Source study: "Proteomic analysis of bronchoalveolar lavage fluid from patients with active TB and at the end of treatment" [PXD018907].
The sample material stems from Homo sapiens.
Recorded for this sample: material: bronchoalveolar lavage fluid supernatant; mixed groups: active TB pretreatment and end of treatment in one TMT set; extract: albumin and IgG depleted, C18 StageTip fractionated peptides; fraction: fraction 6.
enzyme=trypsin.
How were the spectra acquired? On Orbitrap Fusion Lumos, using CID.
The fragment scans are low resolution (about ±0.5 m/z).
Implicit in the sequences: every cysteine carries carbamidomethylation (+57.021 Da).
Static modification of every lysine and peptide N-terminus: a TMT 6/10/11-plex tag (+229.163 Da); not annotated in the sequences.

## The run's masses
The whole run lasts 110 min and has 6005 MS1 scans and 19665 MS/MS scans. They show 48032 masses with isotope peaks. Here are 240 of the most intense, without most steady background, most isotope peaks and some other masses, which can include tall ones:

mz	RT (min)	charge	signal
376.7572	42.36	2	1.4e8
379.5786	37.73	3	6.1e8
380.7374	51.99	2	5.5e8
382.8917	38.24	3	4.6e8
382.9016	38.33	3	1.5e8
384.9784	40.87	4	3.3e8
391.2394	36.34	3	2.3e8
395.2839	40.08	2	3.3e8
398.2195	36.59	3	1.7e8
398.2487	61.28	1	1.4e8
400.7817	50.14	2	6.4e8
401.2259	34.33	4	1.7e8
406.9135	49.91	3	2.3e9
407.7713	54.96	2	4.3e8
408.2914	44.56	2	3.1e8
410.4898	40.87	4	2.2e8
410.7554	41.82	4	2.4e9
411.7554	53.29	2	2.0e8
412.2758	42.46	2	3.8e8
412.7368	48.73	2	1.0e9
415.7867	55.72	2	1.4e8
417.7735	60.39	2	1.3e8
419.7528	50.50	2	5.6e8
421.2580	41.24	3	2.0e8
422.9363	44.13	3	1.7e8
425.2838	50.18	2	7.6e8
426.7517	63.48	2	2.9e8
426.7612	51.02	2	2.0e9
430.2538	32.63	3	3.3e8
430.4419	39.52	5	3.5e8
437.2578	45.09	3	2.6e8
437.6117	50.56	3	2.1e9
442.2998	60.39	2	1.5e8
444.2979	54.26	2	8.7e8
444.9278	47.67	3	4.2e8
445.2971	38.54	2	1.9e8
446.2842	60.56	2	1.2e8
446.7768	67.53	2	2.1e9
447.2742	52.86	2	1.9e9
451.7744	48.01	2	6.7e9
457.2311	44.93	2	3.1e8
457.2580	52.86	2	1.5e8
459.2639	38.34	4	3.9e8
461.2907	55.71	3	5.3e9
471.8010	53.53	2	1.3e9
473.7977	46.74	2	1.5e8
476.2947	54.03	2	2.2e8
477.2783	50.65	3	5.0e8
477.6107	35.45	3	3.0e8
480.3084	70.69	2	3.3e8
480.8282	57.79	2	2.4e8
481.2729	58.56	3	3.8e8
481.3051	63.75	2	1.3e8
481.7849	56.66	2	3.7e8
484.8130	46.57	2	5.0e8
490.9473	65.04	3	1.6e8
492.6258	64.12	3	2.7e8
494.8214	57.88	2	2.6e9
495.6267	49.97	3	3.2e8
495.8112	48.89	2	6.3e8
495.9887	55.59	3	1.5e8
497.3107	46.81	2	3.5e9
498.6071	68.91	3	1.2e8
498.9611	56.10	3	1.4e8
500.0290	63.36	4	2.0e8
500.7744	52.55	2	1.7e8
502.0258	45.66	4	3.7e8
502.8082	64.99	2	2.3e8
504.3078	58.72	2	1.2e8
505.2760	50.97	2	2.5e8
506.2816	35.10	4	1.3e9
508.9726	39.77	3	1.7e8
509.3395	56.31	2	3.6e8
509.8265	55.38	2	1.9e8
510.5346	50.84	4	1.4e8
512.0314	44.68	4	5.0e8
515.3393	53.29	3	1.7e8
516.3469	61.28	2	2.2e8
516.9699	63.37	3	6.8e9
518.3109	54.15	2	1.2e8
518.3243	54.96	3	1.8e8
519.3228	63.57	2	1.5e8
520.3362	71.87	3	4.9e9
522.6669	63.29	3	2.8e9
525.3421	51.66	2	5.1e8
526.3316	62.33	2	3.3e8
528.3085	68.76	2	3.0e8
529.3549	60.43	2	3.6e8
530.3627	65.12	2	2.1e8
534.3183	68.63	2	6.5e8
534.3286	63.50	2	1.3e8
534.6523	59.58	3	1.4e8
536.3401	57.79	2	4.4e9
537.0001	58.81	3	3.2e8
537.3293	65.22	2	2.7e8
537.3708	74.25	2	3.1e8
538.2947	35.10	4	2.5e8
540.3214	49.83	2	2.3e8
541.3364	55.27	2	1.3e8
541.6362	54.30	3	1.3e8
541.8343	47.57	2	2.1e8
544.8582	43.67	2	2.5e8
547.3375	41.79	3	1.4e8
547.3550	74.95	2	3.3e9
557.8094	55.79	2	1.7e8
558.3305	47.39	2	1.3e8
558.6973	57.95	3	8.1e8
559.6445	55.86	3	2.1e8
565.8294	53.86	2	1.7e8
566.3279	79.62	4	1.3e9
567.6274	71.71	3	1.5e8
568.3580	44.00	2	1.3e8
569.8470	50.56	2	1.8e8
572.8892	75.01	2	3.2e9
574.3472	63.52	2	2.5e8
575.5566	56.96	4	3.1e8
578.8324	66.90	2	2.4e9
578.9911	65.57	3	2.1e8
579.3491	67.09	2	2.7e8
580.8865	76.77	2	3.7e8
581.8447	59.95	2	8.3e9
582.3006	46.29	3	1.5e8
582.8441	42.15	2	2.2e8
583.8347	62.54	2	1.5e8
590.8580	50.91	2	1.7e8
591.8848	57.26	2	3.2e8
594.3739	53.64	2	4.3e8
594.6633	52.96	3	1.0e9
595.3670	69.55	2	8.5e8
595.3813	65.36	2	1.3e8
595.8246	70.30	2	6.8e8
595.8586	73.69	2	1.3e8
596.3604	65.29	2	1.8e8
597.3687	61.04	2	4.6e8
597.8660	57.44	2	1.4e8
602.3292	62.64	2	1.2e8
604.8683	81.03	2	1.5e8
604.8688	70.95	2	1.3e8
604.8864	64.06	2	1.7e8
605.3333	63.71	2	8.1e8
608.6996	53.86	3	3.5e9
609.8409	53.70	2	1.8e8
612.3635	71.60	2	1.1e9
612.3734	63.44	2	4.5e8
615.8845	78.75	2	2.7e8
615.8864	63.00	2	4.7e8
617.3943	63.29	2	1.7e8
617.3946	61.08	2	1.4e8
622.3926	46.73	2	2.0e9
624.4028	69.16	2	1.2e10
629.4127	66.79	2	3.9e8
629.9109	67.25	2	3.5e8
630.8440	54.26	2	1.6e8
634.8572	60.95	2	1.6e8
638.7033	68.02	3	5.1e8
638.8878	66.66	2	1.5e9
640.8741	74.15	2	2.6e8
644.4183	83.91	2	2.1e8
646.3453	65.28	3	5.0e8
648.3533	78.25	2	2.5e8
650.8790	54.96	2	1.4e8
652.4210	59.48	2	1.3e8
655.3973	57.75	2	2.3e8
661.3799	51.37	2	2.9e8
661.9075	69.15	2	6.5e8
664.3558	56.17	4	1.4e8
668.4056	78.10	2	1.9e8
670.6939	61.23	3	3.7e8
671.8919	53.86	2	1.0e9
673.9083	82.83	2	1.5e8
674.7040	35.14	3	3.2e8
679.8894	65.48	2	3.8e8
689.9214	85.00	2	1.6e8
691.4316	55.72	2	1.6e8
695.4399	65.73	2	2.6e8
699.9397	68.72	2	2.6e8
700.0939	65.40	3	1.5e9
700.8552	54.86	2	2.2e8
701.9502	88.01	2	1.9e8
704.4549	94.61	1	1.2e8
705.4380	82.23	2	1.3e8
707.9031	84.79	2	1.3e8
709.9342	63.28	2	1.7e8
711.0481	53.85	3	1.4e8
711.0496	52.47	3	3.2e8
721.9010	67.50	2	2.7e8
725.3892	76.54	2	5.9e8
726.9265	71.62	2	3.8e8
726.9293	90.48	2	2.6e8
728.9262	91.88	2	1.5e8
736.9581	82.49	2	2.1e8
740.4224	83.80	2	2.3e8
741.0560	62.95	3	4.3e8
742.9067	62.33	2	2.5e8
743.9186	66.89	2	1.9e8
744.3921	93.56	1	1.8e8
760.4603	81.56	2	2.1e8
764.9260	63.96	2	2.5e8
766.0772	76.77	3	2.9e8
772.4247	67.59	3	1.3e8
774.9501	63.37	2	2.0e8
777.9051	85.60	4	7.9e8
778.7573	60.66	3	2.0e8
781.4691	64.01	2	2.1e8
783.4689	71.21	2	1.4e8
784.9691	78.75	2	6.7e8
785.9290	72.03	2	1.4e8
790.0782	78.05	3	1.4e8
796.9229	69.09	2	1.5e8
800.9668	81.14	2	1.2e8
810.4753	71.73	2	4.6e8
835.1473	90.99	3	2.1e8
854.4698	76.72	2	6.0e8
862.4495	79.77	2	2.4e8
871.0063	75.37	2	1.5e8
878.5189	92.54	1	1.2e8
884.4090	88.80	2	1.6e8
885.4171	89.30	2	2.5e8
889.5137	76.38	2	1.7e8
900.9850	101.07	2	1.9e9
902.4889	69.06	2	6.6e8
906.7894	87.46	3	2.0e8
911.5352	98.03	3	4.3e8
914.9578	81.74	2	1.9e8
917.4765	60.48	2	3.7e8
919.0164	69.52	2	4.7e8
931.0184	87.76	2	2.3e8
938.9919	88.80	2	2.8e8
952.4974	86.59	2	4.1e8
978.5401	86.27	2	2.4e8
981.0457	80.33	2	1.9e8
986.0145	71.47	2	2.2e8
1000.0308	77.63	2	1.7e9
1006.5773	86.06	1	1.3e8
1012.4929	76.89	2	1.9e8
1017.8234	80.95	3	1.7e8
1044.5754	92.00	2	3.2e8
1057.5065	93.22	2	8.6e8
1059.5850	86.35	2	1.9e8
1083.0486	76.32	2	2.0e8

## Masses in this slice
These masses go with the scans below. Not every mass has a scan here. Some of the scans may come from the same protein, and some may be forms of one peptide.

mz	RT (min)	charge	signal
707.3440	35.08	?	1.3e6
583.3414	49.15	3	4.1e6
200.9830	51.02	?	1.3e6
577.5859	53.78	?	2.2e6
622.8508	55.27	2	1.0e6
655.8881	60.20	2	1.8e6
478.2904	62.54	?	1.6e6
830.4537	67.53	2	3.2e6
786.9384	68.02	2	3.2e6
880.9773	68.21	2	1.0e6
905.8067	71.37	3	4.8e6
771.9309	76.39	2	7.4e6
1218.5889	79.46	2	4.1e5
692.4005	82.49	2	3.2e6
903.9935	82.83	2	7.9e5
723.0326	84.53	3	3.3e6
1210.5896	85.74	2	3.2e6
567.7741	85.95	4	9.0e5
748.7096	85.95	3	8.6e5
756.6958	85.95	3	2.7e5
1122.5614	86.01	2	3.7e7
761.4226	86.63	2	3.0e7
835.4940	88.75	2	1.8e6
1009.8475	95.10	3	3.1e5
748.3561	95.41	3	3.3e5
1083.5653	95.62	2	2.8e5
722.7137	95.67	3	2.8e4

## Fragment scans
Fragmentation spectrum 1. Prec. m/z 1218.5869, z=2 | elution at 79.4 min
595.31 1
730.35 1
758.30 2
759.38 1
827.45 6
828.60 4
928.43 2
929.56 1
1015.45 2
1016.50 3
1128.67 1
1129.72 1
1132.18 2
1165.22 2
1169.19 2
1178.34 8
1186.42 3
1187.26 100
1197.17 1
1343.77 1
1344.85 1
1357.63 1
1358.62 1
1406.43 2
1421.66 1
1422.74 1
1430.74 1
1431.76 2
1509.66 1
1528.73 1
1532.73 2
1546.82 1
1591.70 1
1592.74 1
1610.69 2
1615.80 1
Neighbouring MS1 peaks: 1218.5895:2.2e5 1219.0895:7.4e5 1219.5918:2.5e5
Best hit: DSYYM[Oxidation]TSSQLSTPLQQWR
Probability correct: 90%
Annotated peaks:
y6	827.45
y6 iso1	828.60
y7	928.43
y7 iso1	929.56
y8	1015.45

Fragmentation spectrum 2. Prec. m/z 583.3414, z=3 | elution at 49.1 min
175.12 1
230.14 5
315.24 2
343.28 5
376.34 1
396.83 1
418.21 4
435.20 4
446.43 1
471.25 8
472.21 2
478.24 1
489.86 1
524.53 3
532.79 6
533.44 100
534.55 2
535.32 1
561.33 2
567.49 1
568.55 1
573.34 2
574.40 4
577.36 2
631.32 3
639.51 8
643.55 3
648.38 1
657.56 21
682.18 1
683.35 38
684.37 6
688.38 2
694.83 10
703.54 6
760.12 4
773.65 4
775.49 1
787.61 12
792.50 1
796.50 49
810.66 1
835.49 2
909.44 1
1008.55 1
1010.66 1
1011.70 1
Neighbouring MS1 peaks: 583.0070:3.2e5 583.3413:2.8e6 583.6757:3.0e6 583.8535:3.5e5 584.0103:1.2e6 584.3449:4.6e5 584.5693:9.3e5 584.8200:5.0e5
Best hit: IQPDSSVKPYR
Probability correct: 99%
Annotated peaks:
b1	343.28
y3-NH3	418.21
y3	435.20
b2	471.25
b2 iso1	472.21
y7^2	533.44
prec-H2O^3	577.36
y9^2	639.51
b8^2	657.56
b4	683.35
b4 iso1	684.37
y10-NH3^2 or y10-H2O^2	694.83
y10^2	703.54
b10^2	787.61

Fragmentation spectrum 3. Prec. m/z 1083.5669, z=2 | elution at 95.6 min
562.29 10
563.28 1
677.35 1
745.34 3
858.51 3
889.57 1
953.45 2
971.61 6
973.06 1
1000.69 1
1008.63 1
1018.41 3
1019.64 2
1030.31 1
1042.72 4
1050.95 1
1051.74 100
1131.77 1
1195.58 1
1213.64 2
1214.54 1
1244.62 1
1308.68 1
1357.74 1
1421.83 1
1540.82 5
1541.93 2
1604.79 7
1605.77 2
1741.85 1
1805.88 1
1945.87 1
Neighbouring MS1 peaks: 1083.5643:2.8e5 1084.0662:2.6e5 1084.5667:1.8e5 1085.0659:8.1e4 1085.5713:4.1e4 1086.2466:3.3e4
Best hit: MGPTELLIEM[Oxidation]EDWK
Probability correct: 99%
Annotated peaks:
y2	562.29
y2 iso1	563.28
y3	677.35
b5	745.34
b6	858.51
y5	953.45
b7	971.61
b9	1213.64
b9 iso1	1214.54
b12	1604.79
b12 iso1	1605.77

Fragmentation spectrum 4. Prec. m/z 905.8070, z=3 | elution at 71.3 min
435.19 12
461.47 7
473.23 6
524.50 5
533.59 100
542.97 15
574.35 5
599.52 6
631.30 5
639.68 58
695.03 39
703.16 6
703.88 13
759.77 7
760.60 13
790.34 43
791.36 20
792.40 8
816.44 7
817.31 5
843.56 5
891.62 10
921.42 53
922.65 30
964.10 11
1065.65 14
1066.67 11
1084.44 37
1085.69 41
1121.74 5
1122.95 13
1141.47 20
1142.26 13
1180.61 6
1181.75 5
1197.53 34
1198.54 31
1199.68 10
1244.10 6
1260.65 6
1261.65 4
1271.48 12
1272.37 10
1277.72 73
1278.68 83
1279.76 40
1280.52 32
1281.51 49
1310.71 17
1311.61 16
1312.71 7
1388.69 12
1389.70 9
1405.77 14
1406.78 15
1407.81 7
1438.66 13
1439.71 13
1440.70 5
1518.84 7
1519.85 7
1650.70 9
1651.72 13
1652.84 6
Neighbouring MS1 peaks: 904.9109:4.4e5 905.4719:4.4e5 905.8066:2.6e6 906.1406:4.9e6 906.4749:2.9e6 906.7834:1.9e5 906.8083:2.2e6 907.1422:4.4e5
Relative to scan 2, this peptide measures about 967.40 Da heavier. Shared peaks include scan 2's y3, y7^2, y9^2 and y10^2. Shifted by that mass, divided by the ion's charge: that scan's b1 to 1310.71 (b10 here), b2 to 1438.66 (b11 here), b4 to 1650.70 (b13 here), b8^2 to 1141.47 (b17^2 here), b10^2 to 1271.48 (b19^2 here).
Best hit: GGETSEMYLIQPDSSVKPYR
Probability correct: 99%
Annotated peaks:
y3	435.19
b3	473.23
y7^2	533.59
b8^2	542.97
b4	574.35
y9^2	639.68
y10^2	703.88
b6	790.34
b6 iso1	791.36
y12^2	816.44
y5	891.62
b7	921.42
y7	1065.65
y7 iso1	1066.67
b8	1084.44
b17^2	1141.47
y8	1180.61
y8 iso1	1181.75
b9	1197.53
b9 iso1	1198.54
y9-NH3	1260.65
y9-NH3 iso1	1261.65
b19^2	1271.48
y9	1277.72
b10	1310.71
b10 iso1	1311.61
y10-NH3	1388.69
y10-NH3 iso1	1389.70
y10	1405.77
y10 iso1	1406.78
b11	1438.66
b11 iso1	1439.71
y11	1518.84
y11 iso1	1519.85
b13	1650.70

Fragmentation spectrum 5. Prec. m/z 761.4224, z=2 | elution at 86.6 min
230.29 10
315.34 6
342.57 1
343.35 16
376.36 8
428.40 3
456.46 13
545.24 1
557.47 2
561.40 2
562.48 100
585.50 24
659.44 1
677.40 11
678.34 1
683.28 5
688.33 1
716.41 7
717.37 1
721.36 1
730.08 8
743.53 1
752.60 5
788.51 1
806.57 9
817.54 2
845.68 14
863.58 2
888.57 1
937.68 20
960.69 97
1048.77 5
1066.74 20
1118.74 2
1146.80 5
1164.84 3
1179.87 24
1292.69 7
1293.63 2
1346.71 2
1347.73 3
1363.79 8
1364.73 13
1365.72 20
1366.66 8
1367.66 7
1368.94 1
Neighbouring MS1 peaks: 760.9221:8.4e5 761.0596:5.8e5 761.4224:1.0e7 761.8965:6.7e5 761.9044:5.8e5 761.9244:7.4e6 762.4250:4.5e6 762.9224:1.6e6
Relative to scan 3, this peptide measures about 644.29 Da lighter. The peaks in common include scan 3's y2 and y3. Moved by the same mass: that scan's b12 to 960.69 (b6 here).
Best hit: LIEMEDWK
Probability correct: 99%
Annotated peaks:
a1	315.34
b1	343.35
y1	376.36
a2	428.40
b2	456.46
a3	557.47
y2	562.48
b3	585.50
y3	677.40
y3 iso1	678.34
b4	716.41
b4 iso1	717.37
prec-H2O^2	752.60
y4	806.57
b5	845.68
y5	937.68
b6	960.69
y6-H2O	1048.77
y6	1066.74
b7	1146.80
y7	1179.87

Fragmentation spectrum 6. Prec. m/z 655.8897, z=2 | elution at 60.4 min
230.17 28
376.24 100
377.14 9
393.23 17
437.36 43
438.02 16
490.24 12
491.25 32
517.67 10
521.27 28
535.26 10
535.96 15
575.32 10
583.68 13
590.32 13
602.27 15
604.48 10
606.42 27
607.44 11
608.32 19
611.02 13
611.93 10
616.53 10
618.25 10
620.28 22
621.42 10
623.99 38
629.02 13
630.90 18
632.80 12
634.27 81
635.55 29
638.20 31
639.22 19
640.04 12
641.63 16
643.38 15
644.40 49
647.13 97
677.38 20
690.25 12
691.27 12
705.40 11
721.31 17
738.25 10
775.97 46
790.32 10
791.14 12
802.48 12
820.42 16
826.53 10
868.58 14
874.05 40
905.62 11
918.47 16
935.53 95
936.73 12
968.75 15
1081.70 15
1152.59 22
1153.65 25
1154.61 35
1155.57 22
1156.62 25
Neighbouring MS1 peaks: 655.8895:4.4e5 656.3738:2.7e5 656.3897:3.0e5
Best hit: YQISVN[Deamidated]K
Probability correct: 99%
Annotated peaks:
y1	376.24
y1 iso1	377.14
b1	393.23
y2	491.25
b2	521.27
y3	590.32
a3	606.42
b3	634.27
prec-H2O^2	647.13
y4	677.38
b4	721.31
y5	790.32
b5-H2O	802.48
b5	820.42
y6	918.47
b6	935.53

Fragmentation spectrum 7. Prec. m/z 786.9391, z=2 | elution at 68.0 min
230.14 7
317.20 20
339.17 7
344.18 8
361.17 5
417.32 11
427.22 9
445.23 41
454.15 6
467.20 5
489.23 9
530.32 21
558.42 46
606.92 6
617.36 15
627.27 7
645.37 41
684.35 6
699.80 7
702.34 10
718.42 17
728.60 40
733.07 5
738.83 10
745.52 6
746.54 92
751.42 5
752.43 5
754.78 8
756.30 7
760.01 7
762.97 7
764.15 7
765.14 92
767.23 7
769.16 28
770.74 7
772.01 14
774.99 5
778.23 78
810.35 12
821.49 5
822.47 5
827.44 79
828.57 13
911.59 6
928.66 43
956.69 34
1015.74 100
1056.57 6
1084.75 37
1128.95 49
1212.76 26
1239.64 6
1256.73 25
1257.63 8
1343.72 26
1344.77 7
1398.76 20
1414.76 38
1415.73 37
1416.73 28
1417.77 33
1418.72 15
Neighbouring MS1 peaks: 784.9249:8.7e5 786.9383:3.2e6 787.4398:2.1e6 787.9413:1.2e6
Relative to scan 1, the neutral mass is about 863.30 Da lighter. Shared peaks include scan 1's y6, y7 and y8.
Best hit: SQLSTPLQQWR
Probability correct: 99%
Annotated peaks:
b1	317.20
y2-NH3	344.18
y2	361.17
a2	417.32
b2-H2O	427.22
b2	445.23
y3	489.23
a3	530.32
b3	558.42
y4	617.36
b4-H2O	627.27
b4	645.37
a5	718.42
b5	746.54
prec-H2O^2	778.23
y6	827.44
y6 iso1	828.57
y7-NH3	911.59
y7	928.66
b7	956.69
y8	1015.74
b8	1084.75
y9	1128.95
b9	1212.76
y10-NH3	1239.64
y10	1256.73
y10 iso1	1257.63
b10	1398.76

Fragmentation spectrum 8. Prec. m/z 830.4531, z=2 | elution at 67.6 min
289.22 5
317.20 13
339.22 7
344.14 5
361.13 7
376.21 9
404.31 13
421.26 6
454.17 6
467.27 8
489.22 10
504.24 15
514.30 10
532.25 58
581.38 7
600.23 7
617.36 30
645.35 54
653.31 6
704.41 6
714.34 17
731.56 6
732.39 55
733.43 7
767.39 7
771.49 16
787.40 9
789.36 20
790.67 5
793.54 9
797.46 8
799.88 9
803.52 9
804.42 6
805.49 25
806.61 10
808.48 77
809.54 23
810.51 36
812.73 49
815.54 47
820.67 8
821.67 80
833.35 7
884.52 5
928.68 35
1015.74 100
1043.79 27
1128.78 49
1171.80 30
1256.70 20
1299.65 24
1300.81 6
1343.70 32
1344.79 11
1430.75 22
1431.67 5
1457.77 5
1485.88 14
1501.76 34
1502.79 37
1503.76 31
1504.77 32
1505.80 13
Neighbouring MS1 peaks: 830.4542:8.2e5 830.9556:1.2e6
Against scan 7, this peptide measures about 87.03 Da heavier. Shared peaks include that scan's b1, y2, y3, y4, y7, y8, y9 and y10. Moved by the same mass: scan 7's b2 to 532.25 (b3 here), b3 to 645.35 (b4 here), b4 to 732.39 (b5 here), b5 to 833.35 (b6 here), b7 to 1043.79 (b8 here).
Best hit: SSQLSTPLQQWR
Probability correct: 99%
Annotated peaks:
a1	289.22
b1	317.20
y2-NH3	344.14
y2	361.13
a2	376.21
b2	404.31
y3	489.22
a3	504.24
b3-H2O	514.30
b3	532.25
y4-NH3	600.23
y4	617.36
b4	645.35
a5	704.41
b5-H2O	714.34
b5	732.39
b5 iso1	733.43
a6	805.49
b6-H2O	815.54
prec-H2O^2	821.67
b6	833.35
y7	928.68
y8	1015.74
b8	1043.79
y9	1128.78
b9	1171.80
y10	1256.70
b10	1299.65
b10 iso1	1300.81
y11	1343.70
y11 iso1	1344.79
a11	1457.77
b11	1485.88

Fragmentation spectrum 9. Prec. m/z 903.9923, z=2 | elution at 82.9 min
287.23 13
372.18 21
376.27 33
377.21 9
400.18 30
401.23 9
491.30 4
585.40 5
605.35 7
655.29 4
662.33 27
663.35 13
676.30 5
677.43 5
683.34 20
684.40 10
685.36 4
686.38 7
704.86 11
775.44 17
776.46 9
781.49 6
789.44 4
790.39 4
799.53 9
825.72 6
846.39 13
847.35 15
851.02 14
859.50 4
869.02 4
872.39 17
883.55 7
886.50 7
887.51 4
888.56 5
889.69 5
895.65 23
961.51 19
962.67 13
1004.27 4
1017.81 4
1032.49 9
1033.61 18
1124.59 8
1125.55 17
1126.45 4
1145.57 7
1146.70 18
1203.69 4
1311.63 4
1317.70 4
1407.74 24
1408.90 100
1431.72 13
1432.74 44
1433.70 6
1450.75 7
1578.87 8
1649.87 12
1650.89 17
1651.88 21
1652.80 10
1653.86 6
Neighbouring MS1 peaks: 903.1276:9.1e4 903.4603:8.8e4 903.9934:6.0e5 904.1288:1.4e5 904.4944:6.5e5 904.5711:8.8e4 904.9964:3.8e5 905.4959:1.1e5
Best hit: GLPGEYWLGNDK
Probability correct: 99%
Annotated peaks:
b1	287.23
a2	372.18
y1	376.27
y1 iso1	377.21
b2	400.18
b2 iso1	401.23
y2	491.30
y3	605.35
a5	655.29
y4	662.33
y4 iso1	663.35
b5	683.34
b5 iso1	684.40
y5	775.44
y5 iso1	776.46
b6	846.39
y6	961.51
y6 iso1	962.67
b7	1032.49
y7	1124.59
b8	1145.57
y10	1407.74
b11	1431.72

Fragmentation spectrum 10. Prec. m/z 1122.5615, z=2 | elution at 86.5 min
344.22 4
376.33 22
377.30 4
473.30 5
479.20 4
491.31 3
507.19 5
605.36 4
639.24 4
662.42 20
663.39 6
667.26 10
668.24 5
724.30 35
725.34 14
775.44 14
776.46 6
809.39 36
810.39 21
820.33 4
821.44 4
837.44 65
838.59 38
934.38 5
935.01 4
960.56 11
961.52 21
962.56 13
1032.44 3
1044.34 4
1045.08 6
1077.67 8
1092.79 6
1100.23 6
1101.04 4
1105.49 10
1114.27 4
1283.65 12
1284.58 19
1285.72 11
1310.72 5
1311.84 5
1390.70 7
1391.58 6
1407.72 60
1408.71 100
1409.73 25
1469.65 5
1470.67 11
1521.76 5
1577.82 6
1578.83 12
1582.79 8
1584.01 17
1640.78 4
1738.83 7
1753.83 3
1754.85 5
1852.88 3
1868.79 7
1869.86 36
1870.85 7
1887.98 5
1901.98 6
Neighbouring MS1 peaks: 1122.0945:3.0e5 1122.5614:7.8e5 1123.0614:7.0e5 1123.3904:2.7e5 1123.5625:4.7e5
Relative to scan 9, this peptide measures about 437.14 Da heavier. Shared peaks include that scan's y1, y2, y3, y4, y5, y6 and y10. Moved by the same mass: that scan's b1 to 724.30 (b4 here), b2 to 837.44 (b5 here), b6 to 1283.65 (b9 here), b7 to 1469.65 (b10 here), b8 to 1582.79 (b11 here).
Best hit: NYCGLPGEYWLGNDK
Probability correct: 99%
Annotated peaks:
b1	344.22
y1	376.33
y1 iso1	377.30
y2-H2O	473.30
a2	479.20
y2	491.31
b2	507.19
y3	605.36
a3	639.24
y4	662.42
y4 iso1	663.39
b3	667.26
b3 iso1	668.24
b4	724.30
b4 iso1	725.34
y5	775.44
y5 iso1	776.46
a5	809.39
b5-NH3	820.33
b5	837.44
b5 iso1	838.59
b6	934.38
y6	961.52
y6 iso1	962.56
b9	1283.65
y9	1310.72
y9 iso1	1311.84
y10-NH3	1390.70
y10-NH3 iso1	1391.58
y10	1407.72
b10	1469.65
y12	1577.82
b11	1582.79
b13	1753.83
b14	1868.79

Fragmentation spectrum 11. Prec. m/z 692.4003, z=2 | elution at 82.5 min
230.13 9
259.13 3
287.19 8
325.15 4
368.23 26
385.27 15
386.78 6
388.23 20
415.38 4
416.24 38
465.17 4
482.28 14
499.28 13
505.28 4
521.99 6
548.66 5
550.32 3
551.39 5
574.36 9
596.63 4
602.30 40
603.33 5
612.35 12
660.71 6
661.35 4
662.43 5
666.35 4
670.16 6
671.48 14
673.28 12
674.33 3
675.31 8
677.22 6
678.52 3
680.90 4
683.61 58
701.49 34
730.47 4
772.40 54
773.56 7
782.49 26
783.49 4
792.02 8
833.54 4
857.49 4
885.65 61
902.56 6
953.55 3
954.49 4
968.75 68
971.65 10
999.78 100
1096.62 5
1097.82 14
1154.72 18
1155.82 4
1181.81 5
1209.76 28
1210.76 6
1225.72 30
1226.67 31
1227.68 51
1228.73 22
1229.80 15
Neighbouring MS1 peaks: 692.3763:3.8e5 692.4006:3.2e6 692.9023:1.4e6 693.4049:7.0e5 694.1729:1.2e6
Best hit: GEWVALNPLR
Probability correct: 99%
Annotated peaks:
a1	259.13
b1	287.19
y3-NH3	368.23
y3	385.27
a2	388.23
b2	416.24
y4-NH3	482.28
y4	499.28
a3	574.36
b3	602.30
b3 iso1	603.33
y5	612.35
y6-NH3	666.35
a4	673.28
b4	701.49
b5	772.40
b5 iso1	773.56
y7	782.49
y7 iso1	783.49
b6	885.65
y8	968.75
a7	971.65
b7	999.78
b8	1096.62
y9	1097.82
a9	1181.81
b9	1209.76
b9 iso1	1210.76

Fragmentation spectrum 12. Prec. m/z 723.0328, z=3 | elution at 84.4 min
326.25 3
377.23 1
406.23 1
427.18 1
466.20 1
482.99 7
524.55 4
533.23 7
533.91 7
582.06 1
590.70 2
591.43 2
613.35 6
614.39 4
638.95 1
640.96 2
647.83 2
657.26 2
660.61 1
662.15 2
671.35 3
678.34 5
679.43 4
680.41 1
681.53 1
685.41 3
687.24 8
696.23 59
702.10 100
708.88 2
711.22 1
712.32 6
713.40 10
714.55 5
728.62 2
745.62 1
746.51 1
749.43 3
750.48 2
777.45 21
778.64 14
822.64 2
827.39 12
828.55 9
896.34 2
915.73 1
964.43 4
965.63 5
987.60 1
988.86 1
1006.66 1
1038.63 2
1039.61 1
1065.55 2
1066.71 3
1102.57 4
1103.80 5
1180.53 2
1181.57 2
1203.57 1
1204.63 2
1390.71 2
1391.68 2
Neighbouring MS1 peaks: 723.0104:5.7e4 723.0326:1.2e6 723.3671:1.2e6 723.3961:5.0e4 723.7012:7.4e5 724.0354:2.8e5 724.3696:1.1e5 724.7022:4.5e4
Best hit: M[Oxidation]FPGVPLDTHDVFQYR
Probability correct: 99%
Annotated peaks:
y8^2	533.23
y9^2	590.70
y4	613.35
b4	678.34
y11-NH3^2 or y11-H2O^2	687.24
y11^2	696.23
y5	712.32
a5	749.43
b5	777.45
y14^2	822.64
y6	827.39
y7	964.43
y8	1065.55
b8	1102.57
y9	1180.53
y11	1390.71

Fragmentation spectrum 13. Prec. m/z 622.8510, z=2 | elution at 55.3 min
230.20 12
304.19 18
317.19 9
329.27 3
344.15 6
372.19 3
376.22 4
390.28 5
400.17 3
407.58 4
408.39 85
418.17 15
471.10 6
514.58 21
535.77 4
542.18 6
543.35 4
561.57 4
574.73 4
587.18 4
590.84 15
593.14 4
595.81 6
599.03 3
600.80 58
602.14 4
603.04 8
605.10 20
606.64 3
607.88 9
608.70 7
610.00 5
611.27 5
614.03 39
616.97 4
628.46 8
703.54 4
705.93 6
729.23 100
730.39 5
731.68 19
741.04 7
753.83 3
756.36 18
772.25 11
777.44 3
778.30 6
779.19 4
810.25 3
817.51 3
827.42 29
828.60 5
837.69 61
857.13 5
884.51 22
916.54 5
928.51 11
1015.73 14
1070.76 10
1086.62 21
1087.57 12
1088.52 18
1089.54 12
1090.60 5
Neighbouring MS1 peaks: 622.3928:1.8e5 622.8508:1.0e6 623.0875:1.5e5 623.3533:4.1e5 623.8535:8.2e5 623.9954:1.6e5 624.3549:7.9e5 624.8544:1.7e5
Against scan 7, the neutral mass is about 328.18 Da lighter. The peaks in common include that scan's b1, y6 and y7. Shifted by that mass: scan 7's b5 to 418.17 (b2 here), b7 to 628.46 (b4 here), b8 to 756.36 (b5 here), b9 to 884.51 (b6 here).
Best hit: STPLQQWR
Probability correct: 99%
Annotated peaks:
b1	317.19
y2-NH3	344.15
a2	390.28
b2-H2O	400.17
b2	418.17
prec-H2O^2	614.03
b4	628.46
b5	756.36
y6	827.42
y6 iso1	828.60
b6	884.51
y7	928.51

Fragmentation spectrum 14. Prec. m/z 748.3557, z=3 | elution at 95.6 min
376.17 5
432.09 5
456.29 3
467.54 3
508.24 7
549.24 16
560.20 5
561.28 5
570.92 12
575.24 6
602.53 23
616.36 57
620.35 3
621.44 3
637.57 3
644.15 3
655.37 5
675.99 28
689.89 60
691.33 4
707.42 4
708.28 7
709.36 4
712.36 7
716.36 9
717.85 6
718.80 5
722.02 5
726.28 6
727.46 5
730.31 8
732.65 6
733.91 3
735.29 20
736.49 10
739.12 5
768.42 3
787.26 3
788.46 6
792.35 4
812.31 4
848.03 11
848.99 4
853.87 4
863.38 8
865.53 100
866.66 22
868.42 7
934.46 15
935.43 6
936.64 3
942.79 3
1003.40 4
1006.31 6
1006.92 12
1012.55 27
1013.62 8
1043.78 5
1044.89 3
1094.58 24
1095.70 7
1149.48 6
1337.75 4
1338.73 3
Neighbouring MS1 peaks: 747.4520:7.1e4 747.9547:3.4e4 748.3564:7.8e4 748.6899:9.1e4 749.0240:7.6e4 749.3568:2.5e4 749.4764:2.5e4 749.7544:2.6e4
Best hit: FGN[Deamidated]ADGAACHFPFIFEGR
Probability correct: 95%
Annotated peaks:
y4	508.24
b3	549.24
y9^2	575.24
b10^2	616.36
b4	620.35
y5	621.44
y10^2	655.37
b11^2	689.89
y12^2	726.28
b5	735.29
b5 iso1	736.49
y6	768.42
b6	792.35
y15^2	848.03
b7	863.38
y7	865.53
y7 iso1	866.66
b14^2	868.42
b8	934.46
b8 iso1	935.43
b16^2	1006.92
y8	1012.55
y8 iso1	1013.62
b9	1094.58
b9 iso1	1095.70

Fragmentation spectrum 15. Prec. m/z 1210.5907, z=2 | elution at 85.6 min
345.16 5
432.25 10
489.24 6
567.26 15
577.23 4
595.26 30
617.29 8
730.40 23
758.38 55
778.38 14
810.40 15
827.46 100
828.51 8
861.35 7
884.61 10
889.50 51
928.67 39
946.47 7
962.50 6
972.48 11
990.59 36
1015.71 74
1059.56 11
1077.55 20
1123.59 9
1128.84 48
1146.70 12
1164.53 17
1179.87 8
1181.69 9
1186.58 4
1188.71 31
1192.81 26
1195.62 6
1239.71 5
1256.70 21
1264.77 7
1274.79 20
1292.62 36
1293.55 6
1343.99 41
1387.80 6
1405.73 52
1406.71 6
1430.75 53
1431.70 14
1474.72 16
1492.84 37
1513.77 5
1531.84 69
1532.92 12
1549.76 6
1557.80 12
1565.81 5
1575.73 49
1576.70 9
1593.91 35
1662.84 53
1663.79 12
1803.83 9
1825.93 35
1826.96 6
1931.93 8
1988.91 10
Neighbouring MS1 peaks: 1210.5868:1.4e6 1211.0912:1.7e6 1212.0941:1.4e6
Relative to scan 1, the neutral mass is about 15.99 Da lighter. The peaks in common include scan 1's y6, y7 and y8.
Best hit: DSYYMTSSQLSTPLQQWR
Probability correct: 99%
Annotated peaks:
b1	345.16
b2	432.25
y3	489.24
a3	567.26
b3-H2O	577.23
b3	595.26
y4	617.29
y5 or a4	730.40
b4	758.38
y6-NH3	810.40
y6	827.46
y6 iso1	828.51
a5	861.35
b5	889.50
y7	928.67
a6	962.50
b6-H2O	972.48
b6	990.59
y8	1015.71
b7-H2O	1059.56
b7	1077.55
y9	1128.84
b8-H2O	1146.70
b8	1164.53
y10-NH3	1239.71
y10	1256.70
b9	1292.62
b9 iso1	1293.55
y11	1343.99
b10-H2O	1387.80
b10	1405.73
b10 iso1	1406.71
y12	1430.75
y12 iso1	1431.70
b11-H2O	1474.72
b11	1492.84
y13-H2O	1513.77
y13	1531.84
y13 iso1	1532.92
a12	1565.81
b12-H2O	1575.73
b12-H2O iso1	1576.70
b12	1593.91
y14	1662.84
y14 iso1	1663.79
b14	1803.83
y15	1825.93
y15 iso1	1826.96
b15	1931.93
y16	1988.91

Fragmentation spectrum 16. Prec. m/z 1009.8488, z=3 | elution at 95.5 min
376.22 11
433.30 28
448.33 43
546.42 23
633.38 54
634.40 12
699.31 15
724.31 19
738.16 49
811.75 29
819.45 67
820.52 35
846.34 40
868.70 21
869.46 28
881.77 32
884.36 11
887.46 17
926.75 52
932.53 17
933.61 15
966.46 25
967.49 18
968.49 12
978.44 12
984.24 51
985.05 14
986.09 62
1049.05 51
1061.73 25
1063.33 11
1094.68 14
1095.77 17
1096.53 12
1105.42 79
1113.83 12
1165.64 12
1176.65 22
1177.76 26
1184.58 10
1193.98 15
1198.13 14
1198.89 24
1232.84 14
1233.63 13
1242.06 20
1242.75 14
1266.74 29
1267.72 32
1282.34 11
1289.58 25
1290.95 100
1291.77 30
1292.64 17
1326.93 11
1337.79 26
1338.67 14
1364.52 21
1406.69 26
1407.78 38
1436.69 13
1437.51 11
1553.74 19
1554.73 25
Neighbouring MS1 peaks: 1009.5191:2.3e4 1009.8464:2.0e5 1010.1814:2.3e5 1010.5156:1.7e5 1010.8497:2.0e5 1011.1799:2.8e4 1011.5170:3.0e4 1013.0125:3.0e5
Best hit: AFPPGPGIQGDAHFDDDELWSLGK
Probability correct: 99%
Annotated peaks:
y1	376.22
y2	433.30
b2	448.33
y3	546.42
y4	633.38
y4 iso1	634.40
b5	699.31
b13^2	738.16
b14^2	811.75
y5	819.45
y5 iso1	820.52
y12^2	846.34
y13^2	881.77
b16^2	926.75
y6	932.53
b8	966.46
b17^2	984.24
y7	1061.73
b9	1094.68
b19^2	1105.42
y8	1176.65
y20^2	1193.98
b20^2	1198.13
y21^2 or b21^2	1242.06
b11	1266.74
y22^2	1290.95
b23^2	1326.93
b12	1337.79
b12 iso1	1338.67
y23^2	1364.52
y10	1406.69
y11	1553.74

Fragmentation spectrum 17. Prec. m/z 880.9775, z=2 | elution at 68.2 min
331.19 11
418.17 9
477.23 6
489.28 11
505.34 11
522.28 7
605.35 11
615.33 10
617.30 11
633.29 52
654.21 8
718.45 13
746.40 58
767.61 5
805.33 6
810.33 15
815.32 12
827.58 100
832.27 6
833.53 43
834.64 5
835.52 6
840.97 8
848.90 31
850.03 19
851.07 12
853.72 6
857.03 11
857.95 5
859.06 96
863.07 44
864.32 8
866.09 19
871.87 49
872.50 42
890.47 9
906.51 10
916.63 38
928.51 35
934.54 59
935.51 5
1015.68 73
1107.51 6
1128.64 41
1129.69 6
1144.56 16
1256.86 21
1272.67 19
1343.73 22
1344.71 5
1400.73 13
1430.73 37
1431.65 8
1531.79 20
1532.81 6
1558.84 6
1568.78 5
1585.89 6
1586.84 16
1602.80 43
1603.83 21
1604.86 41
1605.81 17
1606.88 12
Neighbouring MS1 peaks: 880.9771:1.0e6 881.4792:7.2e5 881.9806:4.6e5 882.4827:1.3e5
Compared with scan 8, the neutral mass is about 101.05 Da heavier. Shared peaks include scan 8's y3, y4, y7, y8, y9, y10 and y11. Shifted by that mass: that scan's b1 to 418.17 (b2 here), b2 to 505.34 (b3 here), b3 to 633.29 (b4 here), b4 to 746.40 (b5 here), b5 to 833.53 (b6 here).
Best hit: TSSQLSTPLQQWR
Probability correct: 99%
Annotated peaks:
b1	331.19
b2	418.17
a3	477.23
y3	489.28
b3	505.34
a4	605.35
b4-H2O	615.33
y4	617.30
b4	633.29
a5	718.45
b5	746.40
y6	827.58
b6	833.53
b6 iso1	834.64
prec-H2O^2	871.87
a7	906.51
y7	928.51
b7	934.54
b7 iso1	935.51
y8	1015.68
y9	1128.64
y9 iso1	1129.69
b9	1144.56
y10	1256.86
b10	1272.67
y11	1343.73
y11 iso1	1344.71
b11	1400.73
y12	1430.73
y12 iso1	1431.65
a12	1558.84
b12-H2O	1568.78
b12	1586.84

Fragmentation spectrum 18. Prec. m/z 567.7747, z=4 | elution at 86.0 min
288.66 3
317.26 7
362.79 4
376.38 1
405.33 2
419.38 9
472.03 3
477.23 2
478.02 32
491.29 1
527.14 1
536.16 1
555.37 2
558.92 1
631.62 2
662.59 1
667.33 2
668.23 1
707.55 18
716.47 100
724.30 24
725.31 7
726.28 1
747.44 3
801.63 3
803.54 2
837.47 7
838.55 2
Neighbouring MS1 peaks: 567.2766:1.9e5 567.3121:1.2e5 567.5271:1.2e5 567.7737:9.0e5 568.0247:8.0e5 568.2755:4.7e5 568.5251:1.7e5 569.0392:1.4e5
Best hit: NYCGLPGEYWLGNDK plus an aluminium ion in place of three protons (+23.958 Da), site not determined
Probability correct: 90%
Annotated peaks:
b4^2	362.79
b5^2	419.38
y10-H2O^2	707.55
y10^2	716.47
b4	724.30
b4 iso1	725.31
b10^2	747.44
y12^2	801.63
b5	837.47
b5 iso1	838.55

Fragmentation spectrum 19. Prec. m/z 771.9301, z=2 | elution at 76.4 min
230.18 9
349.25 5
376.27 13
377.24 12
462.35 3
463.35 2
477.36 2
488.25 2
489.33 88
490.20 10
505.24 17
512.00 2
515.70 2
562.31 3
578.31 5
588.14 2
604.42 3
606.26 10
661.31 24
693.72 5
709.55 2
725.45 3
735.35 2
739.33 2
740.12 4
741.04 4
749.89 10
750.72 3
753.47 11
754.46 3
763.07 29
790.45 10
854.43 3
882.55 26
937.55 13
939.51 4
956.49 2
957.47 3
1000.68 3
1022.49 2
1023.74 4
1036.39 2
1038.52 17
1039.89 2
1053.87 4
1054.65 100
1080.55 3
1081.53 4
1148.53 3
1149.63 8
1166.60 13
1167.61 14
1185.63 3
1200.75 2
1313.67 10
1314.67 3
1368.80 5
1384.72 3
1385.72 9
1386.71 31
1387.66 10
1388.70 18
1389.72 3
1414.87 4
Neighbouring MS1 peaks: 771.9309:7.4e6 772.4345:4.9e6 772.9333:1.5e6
Best hit: FQTFEGDLK
Probability correct: 99%
Annotated peaks:
a1	349.25
y1	376.27
b1	377.24
a2	477.36
b2-NH3	488.25
y2	489.33
y2 iso1	490.20
b2	505.24
a3	578.31
y3	604.42
b3	606.26
y4	661.31
a4	725.45
b4-H2O	735.35
b4	753.47
b4 iso1	754.46
prec-H2O^2	763.07
y5	790.45
a5	854.43
b5	882.55
y6	937.55
b6	939.51
y7	1038.52
b7	1054.65
y8-H2O	1148.53
y8	1166.60
b8	1167.61

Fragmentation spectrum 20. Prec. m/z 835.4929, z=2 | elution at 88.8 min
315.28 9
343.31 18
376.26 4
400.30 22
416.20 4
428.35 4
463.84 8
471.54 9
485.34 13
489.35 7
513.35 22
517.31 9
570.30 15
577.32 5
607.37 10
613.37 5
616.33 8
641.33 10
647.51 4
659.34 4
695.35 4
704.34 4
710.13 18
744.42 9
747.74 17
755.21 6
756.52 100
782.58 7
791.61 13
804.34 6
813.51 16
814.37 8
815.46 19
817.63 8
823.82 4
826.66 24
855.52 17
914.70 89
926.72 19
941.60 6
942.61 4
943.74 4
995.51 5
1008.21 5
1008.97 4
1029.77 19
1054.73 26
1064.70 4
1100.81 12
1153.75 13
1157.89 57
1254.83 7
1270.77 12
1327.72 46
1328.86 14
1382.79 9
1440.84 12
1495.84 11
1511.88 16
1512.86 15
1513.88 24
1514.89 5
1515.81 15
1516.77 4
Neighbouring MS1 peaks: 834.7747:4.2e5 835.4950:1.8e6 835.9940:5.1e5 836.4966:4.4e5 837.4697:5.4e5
Best hit: LGLGADVAQVTGALR
Probability correct: 99%
Annotated peaks:
a1	315.28
b1	343.31
b2	400.30
y4	416.20
a3	485.34
b3	513.35
y5	517.31
b4	570.30
a5	613.37
y6	616.33
b5	641.33
y7	744.42
b6	756.52
y8	815.46
prec-H2O^2	826.66
b7	855.52
y9	914.70
b8	926.72
y10	1029.77
b9	1054.73
y11	1100.81
b10	1153.75
y12	1157.89
b11	1254.83
y13	1270.77
y14	1327.72
y14 iso1	1328.86
b13	1382.79
b14	1495.84

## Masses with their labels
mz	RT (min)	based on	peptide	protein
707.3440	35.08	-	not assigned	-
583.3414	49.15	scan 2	IQPDSSVKPYR	FGB
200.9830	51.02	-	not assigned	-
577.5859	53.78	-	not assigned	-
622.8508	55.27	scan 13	STPLQQWR	Immunoglobulin delta heavy chain (P0DOX3) (or a close relative)
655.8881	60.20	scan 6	YQISVN[Deamidated]K	FGB
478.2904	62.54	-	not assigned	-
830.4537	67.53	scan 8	SSQLSTPLQQWR	Immunoglobulin delta heavy chain (P0DOX3) (or a close relative)
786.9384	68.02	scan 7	SQLSTPLQQWR	Immunoglobulin delta heavy chain (P0DOX3) (or a close relative)
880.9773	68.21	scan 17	TSSQLSTPLQQWR	Immunoglobulin delta heavy chain (P0DOX3) (or a close relative)
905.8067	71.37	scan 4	GGETSEMYLIQPDSSVKPYR	FGB
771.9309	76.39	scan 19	FQTFEGDLK	MMP9
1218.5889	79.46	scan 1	DSYYM[Oxidation]TSSQLSTPLQQWR	Immunoglobulin delta heavy chain (P0DOX3) (or a close relative)
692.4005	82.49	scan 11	GEWVALNPLR	CFH
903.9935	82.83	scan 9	GLPGEYWLGNDK	FGB
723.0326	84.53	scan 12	M[Oxidation]FPGVPLDTHDVFQYR	MMP9
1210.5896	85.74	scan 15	DSYYMTSSQLSTPLQQWR	Immunoglobulin delta heavy chain (P0DOX3) (or a close relative)
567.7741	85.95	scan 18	NYCGLPGEYWLGNDK, carrying an aluminium ion in place of three protons (+23.958 Da) at an undetermined site	FGB
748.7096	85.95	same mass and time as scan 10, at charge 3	NYCGLPGEYWLGNDK	FGB
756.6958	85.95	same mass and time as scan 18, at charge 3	NYCGLPGEYWLGNDK plus an aluminium ion in place of three protons (+23.958 Da), site not determined	FGB
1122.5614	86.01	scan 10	NYCGLPGEYWLGNDK	FGB
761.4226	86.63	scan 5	LIEMEDWK	FGB
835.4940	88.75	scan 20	LGLGADVAQVTGALR	MMP9
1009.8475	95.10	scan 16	AFPPGPGIQGDAHFDDDELWSLGK	MMP9
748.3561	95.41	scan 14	FGN[Deamidated]ADGAACHFPFIFEGR	MMP9
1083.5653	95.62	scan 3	MGPTELLIEM[Oxidation]EDWK	FGB
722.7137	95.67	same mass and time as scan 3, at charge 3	MGPTELLIEM[Oxidation]EDWK	FGB

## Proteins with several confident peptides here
- Scans 1, 7, 8, 13, 15 and 17: 5 peptides of Immunoglobulin delta heavy chain (P0DOX3). These scans cover residues 190-207 of its 512 residues. Each could also come from a close relative.
- Scans 2, 3, 4, 5, 6, 9, 10 and 18: 7 peptides of Fibrinogen beta chain (FGB, P02675). These scans cover residues 248-267, 314-328, 335-348 and 368-374 of its 491 residues.
- Scans 12, 14, 16, 19 and 20: 5 peptides of Matrix metalloproteinase-9 (MMP9, P14780). These scans cover residues 107-115, 191-214, 222-239, 604-618 and 653-668 of its 707 residues.